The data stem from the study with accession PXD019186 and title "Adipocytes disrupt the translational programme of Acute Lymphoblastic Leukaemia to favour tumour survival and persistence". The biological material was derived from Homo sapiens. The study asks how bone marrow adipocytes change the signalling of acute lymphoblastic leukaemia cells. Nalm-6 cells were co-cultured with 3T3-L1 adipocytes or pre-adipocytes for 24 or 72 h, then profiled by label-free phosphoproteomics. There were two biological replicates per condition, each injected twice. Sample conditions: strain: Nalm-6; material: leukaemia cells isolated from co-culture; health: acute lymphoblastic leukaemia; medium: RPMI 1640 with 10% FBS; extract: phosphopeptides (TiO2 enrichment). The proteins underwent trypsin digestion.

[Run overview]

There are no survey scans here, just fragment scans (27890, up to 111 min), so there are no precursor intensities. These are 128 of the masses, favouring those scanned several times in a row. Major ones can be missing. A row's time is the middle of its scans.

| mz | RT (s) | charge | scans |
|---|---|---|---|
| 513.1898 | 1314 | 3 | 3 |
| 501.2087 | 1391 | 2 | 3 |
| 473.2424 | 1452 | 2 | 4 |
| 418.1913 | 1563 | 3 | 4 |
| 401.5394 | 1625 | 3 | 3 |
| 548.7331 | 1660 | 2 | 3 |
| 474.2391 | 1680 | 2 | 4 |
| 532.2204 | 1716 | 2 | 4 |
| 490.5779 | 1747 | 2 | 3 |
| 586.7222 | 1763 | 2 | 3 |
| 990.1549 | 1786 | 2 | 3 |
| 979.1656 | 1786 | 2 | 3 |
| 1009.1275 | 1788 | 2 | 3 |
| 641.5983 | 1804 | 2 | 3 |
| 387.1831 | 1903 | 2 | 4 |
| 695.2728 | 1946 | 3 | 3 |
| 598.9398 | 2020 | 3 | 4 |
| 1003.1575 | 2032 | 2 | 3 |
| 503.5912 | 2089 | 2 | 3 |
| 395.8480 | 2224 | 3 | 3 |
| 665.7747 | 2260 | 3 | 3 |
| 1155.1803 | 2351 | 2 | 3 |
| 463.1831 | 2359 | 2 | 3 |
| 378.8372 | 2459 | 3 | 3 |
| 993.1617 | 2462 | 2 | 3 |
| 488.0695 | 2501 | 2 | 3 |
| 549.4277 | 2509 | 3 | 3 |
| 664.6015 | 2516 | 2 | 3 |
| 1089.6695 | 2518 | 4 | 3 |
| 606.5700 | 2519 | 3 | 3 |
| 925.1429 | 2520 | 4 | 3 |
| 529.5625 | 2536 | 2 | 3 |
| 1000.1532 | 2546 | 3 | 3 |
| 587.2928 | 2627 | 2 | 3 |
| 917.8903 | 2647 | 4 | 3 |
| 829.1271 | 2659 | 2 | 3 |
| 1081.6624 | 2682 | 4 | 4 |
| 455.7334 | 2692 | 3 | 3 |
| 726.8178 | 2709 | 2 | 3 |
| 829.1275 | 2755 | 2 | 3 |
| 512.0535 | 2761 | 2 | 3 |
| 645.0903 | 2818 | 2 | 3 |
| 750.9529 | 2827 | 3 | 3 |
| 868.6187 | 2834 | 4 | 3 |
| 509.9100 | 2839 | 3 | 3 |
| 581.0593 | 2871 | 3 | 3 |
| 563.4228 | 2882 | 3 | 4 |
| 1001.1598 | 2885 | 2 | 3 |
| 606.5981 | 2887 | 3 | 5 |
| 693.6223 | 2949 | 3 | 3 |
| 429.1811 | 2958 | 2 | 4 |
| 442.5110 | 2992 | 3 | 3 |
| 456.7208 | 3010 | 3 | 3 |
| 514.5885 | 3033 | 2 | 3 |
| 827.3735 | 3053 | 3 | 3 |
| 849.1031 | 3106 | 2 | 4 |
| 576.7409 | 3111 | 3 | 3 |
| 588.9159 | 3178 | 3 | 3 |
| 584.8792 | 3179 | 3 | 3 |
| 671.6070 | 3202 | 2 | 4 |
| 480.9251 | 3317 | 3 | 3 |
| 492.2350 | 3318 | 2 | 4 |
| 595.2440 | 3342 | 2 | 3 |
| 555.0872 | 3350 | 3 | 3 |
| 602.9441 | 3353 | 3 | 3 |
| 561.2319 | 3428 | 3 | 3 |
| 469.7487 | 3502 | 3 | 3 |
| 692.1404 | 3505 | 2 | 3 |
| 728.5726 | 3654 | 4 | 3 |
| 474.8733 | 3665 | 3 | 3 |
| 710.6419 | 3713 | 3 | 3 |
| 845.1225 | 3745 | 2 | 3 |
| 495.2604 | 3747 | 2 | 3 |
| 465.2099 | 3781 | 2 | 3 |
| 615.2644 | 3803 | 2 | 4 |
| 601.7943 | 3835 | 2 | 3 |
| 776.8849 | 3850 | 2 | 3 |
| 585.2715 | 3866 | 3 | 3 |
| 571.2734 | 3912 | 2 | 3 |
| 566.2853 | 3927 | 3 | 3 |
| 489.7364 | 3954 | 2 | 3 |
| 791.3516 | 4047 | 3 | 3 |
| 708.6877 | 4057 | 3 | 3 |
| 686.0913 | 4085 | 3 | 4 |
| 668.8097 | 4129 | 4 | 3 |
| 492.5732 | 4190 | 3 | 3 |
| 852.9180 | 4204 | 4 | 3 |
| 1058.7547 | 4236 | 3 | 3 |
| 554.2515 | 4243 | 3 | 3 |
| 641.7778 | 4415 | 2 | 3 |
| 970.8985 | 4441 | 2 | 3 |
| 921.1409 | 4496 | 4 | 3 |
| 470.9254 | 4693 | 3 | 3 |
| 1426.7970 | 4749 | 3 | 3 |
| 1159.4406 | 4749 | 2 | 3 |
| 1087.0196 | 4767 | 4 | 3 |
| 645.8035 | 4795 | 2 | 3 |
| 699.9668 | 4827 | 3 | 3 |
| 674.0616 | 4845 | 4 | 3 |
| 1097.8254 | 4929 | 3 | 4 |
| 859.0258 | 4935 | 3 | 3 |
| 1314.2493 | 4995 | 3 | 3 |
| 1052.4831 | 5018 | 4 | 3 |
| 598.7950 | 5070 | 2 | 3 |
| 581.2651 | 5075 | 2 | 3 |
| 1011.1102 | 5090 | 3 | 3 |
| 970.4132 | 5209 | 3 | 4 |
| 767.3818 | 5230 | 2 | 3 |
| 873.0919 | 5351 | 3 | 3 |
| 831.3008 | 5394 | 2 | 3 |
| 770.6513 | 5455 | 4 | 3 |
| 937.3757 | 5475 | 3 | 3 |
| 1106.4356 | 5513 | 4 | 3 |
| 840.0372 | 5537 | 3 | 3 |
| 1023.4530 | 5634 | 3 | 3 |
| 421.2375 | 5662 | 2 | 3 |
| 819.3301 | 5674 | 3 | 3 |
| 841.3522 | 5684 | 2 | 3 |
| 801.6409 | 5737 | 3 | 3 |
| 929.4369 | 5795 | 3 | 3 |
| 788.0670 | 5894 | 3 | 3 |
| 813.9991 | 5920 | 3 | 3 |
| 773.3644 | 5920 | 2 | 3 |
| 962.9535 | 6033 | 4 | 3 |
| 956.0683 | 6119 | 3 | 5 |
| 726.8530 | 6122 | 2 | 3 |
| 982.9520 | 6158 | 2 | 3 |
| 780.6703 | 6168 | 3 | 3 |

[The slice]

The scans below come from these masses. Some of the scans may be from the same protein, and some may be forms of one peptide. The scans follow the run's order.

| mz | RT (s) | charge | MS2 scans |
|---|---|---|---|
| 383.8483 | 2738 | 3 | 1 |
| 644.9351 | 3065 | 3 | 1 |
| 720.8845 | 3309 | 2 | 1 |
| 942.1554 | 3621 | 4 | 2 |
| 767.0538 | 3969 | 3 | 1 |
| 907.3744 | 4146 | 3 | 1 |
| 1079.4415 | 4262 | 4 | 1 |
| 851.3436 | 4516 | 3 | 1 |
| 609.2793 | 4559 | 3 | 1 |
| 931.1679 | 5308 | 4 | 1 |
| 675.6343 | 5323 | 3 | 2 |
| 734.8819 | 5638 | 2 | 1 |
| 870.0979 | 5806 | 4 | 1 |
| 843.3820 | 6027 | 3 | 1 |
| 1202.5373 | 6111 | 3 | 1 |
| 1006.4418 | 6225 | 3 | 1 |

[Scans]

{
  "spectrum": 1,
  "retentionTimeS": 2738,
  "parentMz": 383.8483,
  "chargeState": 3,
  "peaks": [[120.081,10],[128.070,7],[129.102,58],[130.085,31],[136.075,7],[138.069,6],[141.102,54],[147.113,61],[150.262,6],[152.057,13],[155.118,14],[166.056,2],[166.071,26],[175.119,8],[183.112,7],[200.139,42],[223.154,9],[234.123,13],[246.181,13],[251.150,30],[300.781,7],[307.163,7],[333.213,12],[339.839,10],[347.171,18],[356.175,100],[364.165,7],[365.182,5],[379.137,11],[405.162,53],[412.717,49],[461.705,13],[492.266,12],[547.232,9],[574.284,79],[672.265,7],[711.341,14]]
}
Call: NIIHGS(ph)DSVK (near certain, 98%)
Source protein: Nucleoside diphosphate kinase B (NME2, P22392) (or a close relative)
Fragment ions: y1 = 147.113; y2 = 246.181; y3 = 333.213; y6 = 672.265; y7^2 = 405.162; y8^2 = 461.705; y1-H2O = 129.102; y1-NH3 = 130.085; y6-H3PO4 = 574.284; y7-H3PO4 = 711.341; y7-H3PO4^2 = 356.175; y8-H3PO4^2 = 412.717; a2 = 200.139; internal IH-CO = 223.154; internal IH = 251.150

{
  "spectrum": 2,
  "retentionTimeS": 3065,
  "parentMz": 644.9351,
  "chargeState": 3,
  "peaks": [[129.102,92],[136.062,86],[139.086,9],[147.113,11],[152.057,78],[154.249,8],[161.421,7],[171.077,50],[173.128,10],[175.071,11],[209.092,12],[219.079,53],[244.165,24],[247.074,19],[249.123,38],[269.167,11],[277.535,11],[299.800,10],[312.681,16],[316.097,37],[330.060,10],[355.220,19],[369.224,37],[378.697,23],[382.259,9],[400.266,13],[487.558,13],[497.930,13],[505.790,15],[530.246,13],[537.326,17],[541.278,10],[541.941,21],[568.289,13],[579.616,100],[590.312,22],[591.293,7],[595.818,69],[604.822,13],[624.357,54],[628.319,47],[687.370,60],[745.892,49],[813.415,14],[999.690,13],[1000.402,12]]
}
Call: DMS(ph)LKDS(ph)GSDLSHRPK (toss-up, 60%); else DMS(ph)LKDSGS(ph)DLSHRPK (long shot, 30%); else DMSLKDS(ph)GS(ph)DLSHRPK (long shot, 5%)
The peaks do not settle the modification site.
Source protein: Histone acetyltransferase KAT7 (KAT7, O95251)
Fragment ions, taking the likeliest candidate: y1 = 147.113; y2 = 244.165; y3 = 400.266; y4 = 537.326; y4^2 = 269.167; y5 = 624.357; y5^2 = 312.681; y6^2 = 369.224; b2 = 247.074; y1-H2O = 129.102; y3-H2O = 382.259; b3-H3PO4 = 316.097; a2 = 219.079

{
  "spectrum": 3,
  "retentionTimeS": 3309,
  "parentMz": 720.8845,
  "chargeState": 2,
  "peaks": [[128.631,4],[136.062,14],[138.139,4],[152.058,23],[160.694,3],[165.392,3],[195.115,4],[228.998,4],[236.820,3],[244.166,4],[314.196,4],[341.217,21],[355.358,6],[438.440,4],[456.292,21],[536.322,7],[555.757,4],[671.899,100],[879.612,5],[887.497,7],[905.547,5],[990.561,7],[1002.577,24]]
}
Call: VISRPPPSVS(ph)PPK (likely, 75%); else VISRPPPS(ph)VSPPK (long shot, 15%)
The peaks do not settle the modification site.
Source protein: Lysine-specific demethylase 2B (KDM2B, Q8NHM5)
Fragment ions, taking the likeliest candidate: y2 = 244.166; y3 = 341.217; b4 = 456.292; y9-H3PO4 = 887.497; b5-NH3 = 536.322; b10-H3PO4 = 1002.577; p-H3PO4^2 = 671.899; internal PP = 195.115

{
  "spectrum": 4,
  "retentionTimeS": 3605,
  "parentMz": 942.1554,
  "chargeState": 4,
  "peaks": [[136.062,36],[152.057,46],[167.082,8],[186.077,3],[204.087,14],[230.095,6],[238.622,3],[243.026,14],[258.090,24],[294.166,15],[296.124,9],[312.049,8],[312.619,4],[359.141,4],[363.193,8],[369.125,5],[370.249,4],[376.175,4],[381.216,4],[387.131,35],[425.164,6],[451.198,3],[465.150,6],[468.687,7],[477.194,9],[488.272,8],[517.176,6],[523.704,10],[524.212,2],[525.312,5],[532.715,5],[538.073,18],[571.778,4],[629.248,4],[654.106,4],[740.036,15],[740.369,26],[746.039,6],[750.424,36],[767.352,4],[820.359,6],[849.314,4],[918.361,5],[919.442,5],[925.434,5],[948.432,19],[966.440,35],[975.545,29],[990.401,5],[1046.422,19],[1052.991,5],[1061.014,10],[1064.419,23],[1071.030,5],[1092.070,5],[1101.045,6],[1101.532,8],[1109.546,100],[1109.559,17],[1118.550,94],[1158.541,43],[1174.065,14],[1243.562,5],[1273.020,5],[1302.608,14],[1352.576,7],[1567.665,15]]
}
Call: RHS(ph)SVSDSQPC(cam)EPPSVGTEYSQGAS(ph)PQPQHQLK (toss-up, 45%); else RHSS(ph)VSDSQPC(cam)EPPSVGTEYSQGAS(ph)PQPQHQLK (long shot, 15%); else RHSSVS(ph)DSQPC(cam)EPPSVGTEYSQGAS(ph)PQPQHQLK (long shot, 10%); else another sequence or form (long shot, 30%)
The peaks do not settle the modification site.
Source protein: Homeobox protein cut-like 1 (CUX1, P39880), if the peptide is right
Fragment ions, taking the likeliest candidate: y4 = 525.312; y6 = 750.424; y8 = 975.545; y8^2 = 488.272; y9^2 = 571.778; y21^2 = 1158.541; b2 = 294.166; b7 = 849.314; b7^2 = 425.164; b8^2 = 468.687; b9 = 1064.419; b9^2 = 532.715; y3-H2O = 370.249; y17-H3PO4^2 = 919.442; y19-NH3^2 = 1052.991; y20-H3PO4^2 = 1061.014; y21-H3PO4^2 = 1109.546; y22-H3PO4^2 = 1174.065; y24-H3PO4^2 = 1302.608; b3-H3PO4 = 363.193; b5-H2O = 629.248; b6-NH3^2 = 359.141; b7-H3PO4^2 = 376.175; b8-H2O = 918.361; b9-H3PO4 = 966.440; b9-H2O = 1046.422; b9-H2O^2 = 523.704; b12-H3PO4 = 1352.576; internal PC(cam)-CO = 230.095; internal PC(cam) = 258.090; internal PC(cam)E-H2O = 369.125; internal PPSV = 381.216; internal PC(cam)E = 387.131

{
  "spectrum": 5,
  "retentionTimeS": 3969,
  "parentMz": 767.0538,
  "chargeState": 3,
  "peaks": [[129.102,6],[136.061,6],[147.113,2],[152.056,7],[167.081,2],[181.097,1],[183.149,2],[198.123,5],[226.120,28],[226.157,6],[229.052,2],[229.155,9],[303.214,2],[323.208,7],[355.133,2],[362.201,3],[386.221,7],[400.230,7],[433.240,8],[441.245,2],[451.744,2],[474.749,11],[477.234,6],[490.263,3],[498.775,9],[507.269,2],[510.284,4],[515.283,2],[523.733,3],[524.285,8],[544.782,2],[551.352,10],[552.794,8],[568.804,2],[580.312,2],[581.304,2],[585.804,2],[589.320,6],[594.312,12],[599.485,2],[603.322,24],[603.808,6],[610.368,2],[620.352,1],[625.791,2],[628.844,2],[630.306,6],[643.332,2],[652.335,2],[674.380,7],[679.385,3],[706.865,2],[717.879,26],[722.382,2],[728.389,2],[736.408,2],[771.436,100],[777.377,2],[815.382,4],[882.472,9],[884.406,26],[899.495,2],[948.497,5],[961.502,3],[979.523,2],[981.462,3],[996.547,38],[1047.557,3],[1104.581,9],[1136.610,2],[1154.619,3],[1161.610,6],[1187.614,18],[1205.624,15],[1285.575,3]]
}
Call: DKRPLS(ph)GPDVGTPQPAGLASGAK (near certain, 99%)
Source protein: Serine/threonine-protein kinase PAK 4 (PAK4, O96013)
Fragment ions: y1 = 147.113; y4 = 362.201; y5 = 433.240; y8 = 674.380; y9 = 771.436; y9^2 = 386.221; y10 = 899.495; y11 = 996.547; y11^2 = 498.775; y13 = 1154.619; b3 = 400.230; b5 = 610.368; b9^2 = 523.733; y1-H2O = 129.102; y10-NH3 = 882.472; y10-H2O^2 = 441.245; y11-NH3 = 979.523; y11-NH3^2 = 490.263; y13-H2O = 1136.610; y13-H2O^2 = 568.804; b2-H2O = 226.120; b6-H3PO4 = 679.385; b7-H3PO4 = 736.408; b9-H3PO4 = 948.497; b9-H3PO4^2 = 474.749; b10-H3PO4 = 1047.557; b10-H3PO4^2 = 524.285; b11-H3PO4 = 1104.581; b11-H3PO4^2 = 552.794; b12-H3PO4 = 1205.624; b12-H3PO4^2 = 603.322

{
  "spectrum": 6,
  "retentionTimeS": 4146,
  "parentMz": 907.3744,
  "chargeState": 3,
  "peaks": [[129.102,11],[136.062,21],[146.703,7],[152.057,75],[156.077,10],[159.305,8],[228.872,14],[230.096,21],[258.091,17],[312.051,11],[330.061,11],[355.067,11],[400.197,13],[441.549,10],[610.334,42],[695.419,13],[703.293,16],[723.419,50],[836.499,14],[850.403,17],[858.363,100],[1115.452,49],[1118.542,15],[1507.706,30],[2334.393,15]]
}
Call: RNEPIIIS(ph)DDDEQPC(cam)PGSDTSSAH (very likely, 90%)
Source protein: E3 ubiquitin-protein ligase SHPRH (SHPRH, Q149N8)
Fragment ions: y1 = 156.077; y9 = 858.363; y11 = 1115.452; b3 = 400.197; b5 = 610.334; b6 = 723.419; b7 = 836.499; b9 = 1118.542; b13-H3PO4 = 1507.706; a6 = 695.419; internal PC(cam)-CO = 230.096; internal PC(cam) = 258.091

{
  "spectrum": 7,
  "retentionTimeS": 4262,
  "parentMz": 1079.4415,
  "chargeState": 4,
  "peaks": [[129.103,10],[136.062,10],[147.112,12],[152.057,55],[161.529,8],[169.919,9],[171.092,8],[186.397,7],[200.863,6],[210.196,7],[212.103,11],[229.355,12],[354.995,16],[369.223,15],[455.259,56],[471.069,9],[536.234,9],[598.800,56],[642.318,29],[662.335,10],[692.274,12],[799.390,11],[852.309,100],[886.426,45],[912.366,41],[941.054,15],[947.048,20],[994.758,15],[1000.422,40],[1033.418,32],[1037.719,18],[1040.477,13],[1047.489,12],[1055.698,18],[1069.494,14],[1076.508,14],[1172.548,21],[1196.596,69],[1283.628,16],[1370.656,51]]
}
Call: NTADHDES(ph)PPRT(ph)PTGNAPSSES(ph)DIDISSPNVSHDESIAK (long shot, 20%); else NTADHDES(ph)PPRT(ph)PTGNAPSS(ph)ESDIDISSPNVSHDESIAK (long shot, 20%); else NTADHDES(ph)PPRT(ph)PTGNAPS(ph)SESDIDISSPNVSHDESIAK (long shot, 20%); else NT(ph)ADHDESPPRT(ph)PTGNAPSSES(ph)DIDISSPNVSHDESIAK (long shot, 5%); else another sequence or form (long shot, 35%)
The peaks do not settle the modification site.
Source protein: Histone acetyltransferase KAT7 (KAT7, O95251), if the peptide is right
Fragment ions, taking the likeliest candidate: y1 = 147.112; y6 = 662.335; y7 = 799.390; y8 = 886.426; y11 = 1196.596; y11^2 = 598.800; y12 = 1283.628; y12^2 = 642.318; y13 = 1370.656; y1-H2O = 129.103; b8-H3PO4 = 852.309; b12-H3PO4^2 = 692.274; b17-H3PO4^2 = 912.366; internal PN = 212.103

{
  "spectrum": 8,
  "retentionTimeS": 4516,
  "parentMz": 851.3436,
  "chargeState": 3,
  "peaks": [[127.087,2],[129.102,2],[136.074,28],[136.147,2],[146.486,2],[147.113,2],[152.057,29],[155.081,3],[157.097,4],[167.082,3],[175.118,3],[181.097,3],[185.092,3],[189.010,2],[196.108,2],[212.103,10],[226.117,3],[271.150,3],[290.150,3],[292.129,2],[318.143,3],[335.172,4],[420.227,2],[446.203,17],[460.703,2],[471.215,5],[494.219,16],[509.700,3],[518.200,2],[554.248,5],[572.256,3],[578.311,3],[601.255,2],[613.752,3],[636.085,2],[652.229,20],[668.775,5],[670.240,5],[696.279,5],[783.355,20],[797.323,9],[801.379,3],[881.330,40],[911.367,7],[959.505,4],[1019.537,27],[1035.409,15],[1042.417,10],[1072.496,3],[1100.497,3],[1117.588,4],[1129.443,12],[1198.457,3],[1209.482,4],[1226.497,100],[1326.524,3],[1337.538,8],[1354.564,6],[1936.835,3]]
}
Call: RNS(ph)MTPNPGYQPSMNTSDMMGR (very likely, 95%)
Source protein: AT-rich interactive domain-containing protein 1A (ARID1A, O14497)
Fragment ions: y1 = 175.118; y4 = 494.219; y6 = 696.279; y7 = 797.323; y8 = 911.367; y9 = 1042.417; y10 = 1129.443; y11 = 1226.497; y11^2 = 613.752; y12 = 1354.564; b2 = 271.150; b5 = 670.240; b7 = 881.330; b9 = 1035.409; b9^2 = 518.200; b10 = 1198.457; b11 = 1326.524; y11-NH3 = 1209.482; y12-NH3 = 1337.538; y12-H2O^2 = 668.775; b4-H3PO4 = 471.215; b5-H3PO4 = 572.256; b5-H2O = 652.229; b7-H3PO4 = 783.355; b9-NH3^2 = 509.700; b10-H3PO4 = 1100.497; internal PG-CO = 127.087; internal PG = 155.081; internal PS-CO = 157.097; internal PS-H2O = 167.082; internal PS = 185.092; internal PN = 212.103; internal QP = 226.117; internal YQ = 292.129; internal PGY = 318.143; internal PGYQ = 446.203; immonium Y = 136.074

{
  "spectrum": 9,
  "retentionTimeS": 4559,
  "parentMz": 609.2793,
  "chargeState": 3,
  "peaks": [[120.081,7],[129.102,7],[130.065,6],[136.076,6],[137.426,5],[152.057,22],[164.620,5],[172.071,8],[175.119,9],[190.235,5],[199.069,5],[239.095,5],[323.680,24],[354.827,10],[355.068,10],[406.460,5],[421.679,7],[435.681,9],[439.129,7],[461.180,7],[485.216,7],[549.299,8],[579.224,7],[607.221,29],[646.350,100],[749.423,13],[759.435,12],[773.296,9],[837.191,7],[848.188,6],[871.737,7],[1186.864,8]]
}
Call: DRS(ph)PAPS(ph)PVLPSSSLR (near certain, 99%)
Source protein: Cullin-9 (CUL9, Q8IWT3)
Fragment ions: y1 = 175.119; y5 = 549.299; y6 = 646.350; y6^2 = 323.680; y7 = 759.435; b3 = 439.129; b5 = 607.221; b7-H3PO4 = 773.296; b8-H3PO4^2 = 435.681; b9-H3PO4^2 = 485.216; a5 = 579.224; internal PS(ph)PV = 461.180

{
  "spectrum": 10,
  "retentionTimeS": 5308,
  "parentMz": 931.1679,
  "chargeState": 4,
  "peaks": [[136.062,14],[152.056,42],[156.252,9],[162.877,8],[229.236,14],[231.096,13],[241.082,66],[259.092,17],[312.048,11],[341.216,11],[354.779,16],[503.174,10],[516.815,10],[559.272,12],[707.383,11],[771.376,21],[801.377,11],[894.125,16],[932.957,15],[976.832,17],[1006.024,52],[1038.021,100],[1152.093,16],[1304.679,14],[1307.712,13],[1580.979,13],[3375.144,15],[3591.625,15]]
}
Call: EEEEDGQEGS(ph)IHNLPLVTSQRPFYDGPM(ox)PTPR (toss-up, 60%); else another sequence or form (toss-up, 40%)
Source protein: WD repeat and HMG-box DNA-binding protein 1 (WDHD1, O75717), if the peptide is right
Fragment ions: y7 = 771.376; y16^2 = 932.957; y18^2 = 1038.021; b2 = 259.092; y7-CH4SO = 707.383; y18-CH4SO^2 = 1006.024; b2-H2O = 241.082; a2 = 231.096

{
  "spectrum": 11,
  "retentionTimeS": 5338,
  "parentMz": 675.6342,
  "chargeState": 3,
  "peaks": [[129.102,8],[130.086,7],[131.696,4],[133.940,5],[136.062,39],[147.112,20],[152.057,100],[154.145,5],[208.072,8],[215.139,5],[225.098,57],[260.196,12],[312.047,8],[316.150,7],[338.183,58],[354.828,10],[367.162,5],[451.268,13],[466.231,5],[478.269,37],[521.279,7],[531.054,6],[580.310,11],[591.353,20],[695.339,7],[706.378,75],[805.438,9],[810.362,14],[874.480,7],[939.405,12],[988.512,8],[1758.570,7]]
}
Call: SHILEDDENS(ph)VDISMLK (near certain, 99%)
Source protein: WD repeat and HMG-box DNA-binding protein 1 (WDHD1, O75717)
Fragment ions: y1 = 147.112; y2 = 260.196; y4 = 478.269; y5 = 591.353; y6 = 706.378; y7 = 805.438; b2 = 225.098; b3 = 338.183; b4 = 451.268; b5 = 580.310; b6 = 695.339; b7 = 810.362; b8 = 939.405; y1-H2O = 129.102; y1-NH3 = 130.086; y8-H3PO4 = 874.480; y9-H3PO4 = 988.512; internal DIS = 316.150

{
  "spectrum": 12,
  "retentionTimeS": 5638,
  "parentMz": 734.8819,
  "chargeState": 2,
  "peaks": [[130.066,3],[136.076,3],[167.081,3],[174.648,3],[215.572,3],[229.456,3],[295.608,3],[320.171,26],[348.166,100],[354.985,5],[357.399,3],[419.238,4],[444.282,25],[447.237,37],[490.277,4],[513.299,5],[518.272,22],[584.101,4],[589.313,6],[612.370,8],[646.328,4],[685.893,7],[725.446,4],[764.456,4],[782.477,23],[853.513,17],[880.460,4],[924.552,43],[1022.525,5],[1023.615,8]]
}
Call: AKM(ox)ELSKAFSGQR (toss-up, 60%); else another sequence or form (toss-up, 40%)
Source protein: Germ cell-specific gene 1 protein (GSG1, Q2KHT4), if the peptide is right
Fragment ions: y4 = 447.237; y8 = 880.460; b5 = 589.313; b9 = 1022.525

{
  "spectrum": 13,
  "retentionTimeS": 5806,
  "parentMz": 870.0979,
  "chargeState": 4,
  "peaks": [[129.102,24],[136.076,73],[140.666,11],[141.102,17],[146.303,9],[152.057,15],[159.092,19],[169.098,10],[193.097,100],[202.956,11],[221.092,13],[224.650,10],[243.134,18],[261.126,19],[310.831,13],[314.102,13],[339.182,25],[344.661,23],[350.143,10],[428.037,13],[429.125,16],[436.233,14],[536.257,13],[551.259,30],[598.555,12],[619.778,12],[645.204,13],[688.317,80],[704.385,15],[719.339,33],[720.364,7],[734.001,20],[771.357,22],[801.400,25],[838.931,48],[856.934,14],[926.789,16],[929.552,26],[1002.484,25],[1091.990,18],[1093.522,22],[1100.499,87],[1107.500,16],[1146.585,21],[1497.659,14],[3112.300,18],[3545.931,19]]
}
Call: GYDS(ph)EDDTWEPEQHLVNC(cam)EEYIHDFNR (toss-up, 55%); else GYDSEDDT(ph)WEPEQHLVNC(cam)EEYIHDFNR (long shot, 30%); else another sequence or form (long shot, 15%)
The peaks do not settle the modification site.
Source protein: Chromodomain Y-like protein (CDYL, Q9Y232)
Fragment ions, taking the likeliest candidate: y3 = 436.233; y4 = 551.259; y5 = 688.317; y5^2 = 344.661; y6 = 801.400; y17^2 = 1100.499; y17^3 = 734.001; b2 = 221.092; y17-NH3^2 = 1091.990; a2 = 193.097; immonium Y = 136.076; immonium W = 159.092

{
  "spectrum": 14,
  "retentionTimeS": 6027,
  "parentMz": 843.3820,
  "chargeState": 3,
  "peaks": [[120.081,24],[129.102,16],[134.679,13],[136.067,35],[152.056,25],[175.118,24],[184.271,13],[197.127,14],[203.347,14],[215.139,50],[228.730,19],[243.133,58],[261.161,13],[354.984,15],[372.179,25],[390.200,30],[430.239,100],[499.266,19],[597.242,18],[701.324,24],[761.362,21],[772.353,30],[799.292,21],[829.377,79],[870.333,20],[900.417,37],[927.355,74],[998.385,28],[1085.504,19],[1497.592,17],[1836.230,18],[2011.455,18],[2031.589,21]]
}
Call: ELFIEEIQAGSQGQAGASDS(ph)PSAR (very likely, 90%)
Source protein: Homeobox protein cut-like 1 (CUX1, P39880)
Fragment ions: y1 = 175.118; y4 = 430.239; y5 = 597.242; y7 = 799.292; y8 = 870.333; y9 = 927.355; y10 = 998.385; b2 = 243.133; b3 = 390.200; b6 = 761.362; y5-H3PO4 = 499.266; y7-H3PO4 = 701.324; y8-H3PO4 = 772.353; y9-H3PO4 = 829.377; y10-H3PO4 = 900.417; y12-H3PO4 = 1085.504; a2 = 215.139; immonium F = 120.081

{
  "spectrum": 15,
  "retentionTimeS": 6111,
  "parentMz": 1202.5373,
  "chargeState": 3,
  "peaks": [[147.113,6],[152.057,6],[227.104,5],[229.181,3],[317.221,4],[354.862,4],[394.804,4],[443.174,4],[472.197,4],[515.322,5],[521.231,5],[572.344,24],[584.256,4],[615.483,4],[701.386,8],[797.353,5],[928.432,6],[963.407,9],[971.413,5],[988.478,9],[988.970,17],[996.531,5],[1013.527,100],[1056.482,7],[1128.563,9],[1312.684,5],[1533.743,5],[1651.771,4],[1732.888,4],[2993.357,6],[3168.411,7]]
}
Call: no peptide assigned

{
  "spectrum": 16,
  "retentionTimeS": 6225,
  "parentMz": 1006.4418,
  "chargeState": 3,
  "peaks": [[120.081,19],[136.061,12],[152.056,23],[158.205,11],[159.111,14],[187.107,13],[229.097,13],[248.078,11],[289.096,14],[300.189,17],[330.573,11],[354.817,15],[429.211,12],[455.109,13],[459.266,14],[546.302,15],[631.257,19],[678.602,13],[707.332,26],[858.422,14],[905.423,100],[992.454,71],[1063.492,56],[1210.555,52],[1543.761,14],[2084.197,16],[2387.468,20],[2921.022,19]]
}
Call: SVITYS(ph)PTTGTC(cam)QMSLFASPTSSEEQK (toss-up, 45%); else SVITYSPTTGTC(cam)QMS(ph)LFASPTSSEEQK (long shot, 10%); else SVITYSPT(ph)TGTC(cam)QMSLFASPTSSEEQK (long shot, 5%); else SVITYSPTT(ph)GTC(cam)QMSLFASPTSSEEQK (long shot, 5%); else another sequence or form (long shot, 35%)
The peaks do not settle the modification site.
Source protein: Centromere protein R (ITGB3BP, Q13352), if the peptide is right
Fragment ions, taking the likeliest candidate: y6 = 707.332; y8 = 905.423; y9 = 992.454; y10 = 1063.492; y11 = 1210.555; b2 = 187.107; b3 = 300.189; b5-H2O = 546.302; a2 = 159.111; internal C(cam)Q = 289.096; internal PTSSEE = 631.257; immonium F = 120.081

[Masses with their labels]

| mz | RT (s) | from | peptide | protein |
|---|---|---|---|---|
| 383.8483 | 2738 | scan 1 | NIIHGS(ph)DSVK | NME2 (or a close relative) |
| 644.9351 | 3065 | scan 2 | DMS(ph)LKDS(ph)GSDLSHRPK (site uncertain) | KAT7 |
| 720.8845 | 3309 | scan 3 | VISRPPPSVS(ph)PPK (site uncertain) | KDM2B |
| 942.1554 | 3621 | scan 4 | RHS(ph)SVSDSQPC(cam)EPPSVGTEYSQGAS(ph)PQPQHQLK (only a guess) | CUX1, if the peptide is right |
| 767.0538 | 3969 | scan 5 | DKRPLS(ph)GPDVGTPQPAGLASGAK | PAK4 |
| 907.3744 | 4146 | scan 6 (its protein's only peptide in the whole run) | RNEPIIIS(ph)DDDEQPC(cam)PGSDTSSAH | SHPRH (rests on one peptide) |
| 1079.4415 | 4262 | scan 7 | NTADHDES(ph)PPRT(ph)PTGNAPSSES(ph)DIDISSPNVSHDESIAK (only a guess) | KAT7, if the peptide is right |
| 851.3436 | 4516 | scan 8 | RNS(ph)MTPNPGYQPSMNTSDMMGR | ARID1A |
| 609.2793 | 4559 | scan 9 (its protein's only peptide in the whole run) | DRS(ph)PAPS(ph)PVLPSSSLR | CUL9 (rests on one peptide) |
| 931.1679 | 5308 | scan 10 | EEEEDGQEGS(ph)IHNLPLVTSQRPFYDGPM(ox)PTPR (uncertain) | WDHD1, if the peptide is right |
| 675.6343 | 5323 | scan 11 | SHILEDDENS(ph)VDISMLK | WDHD1 |
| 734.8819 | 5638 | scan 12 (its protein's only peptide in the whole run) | AKM(ox)ELSKAFSGQR (uncertain) | GSG1, if the peptide is right (rests on one peptide) |
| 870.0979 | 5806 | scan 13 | GYDS(ph)EDDTWEPEQHLVNC(cam)EEYIHDFNR (site uncertain) | CDYL |
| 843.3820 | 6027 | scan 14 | ELFIEEIQAGSQGQAGASDS(ph)PSAR | CUX1 |
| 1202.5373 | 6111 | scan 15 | unknown | - |
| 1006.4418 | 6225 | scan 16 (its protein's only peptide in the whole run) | SVITYS(ph)PTTGTC(cam)QMSLFASPTSSEEQK (only a guess) | ITGB3BP, if the peptide is right (rests on one peptide) |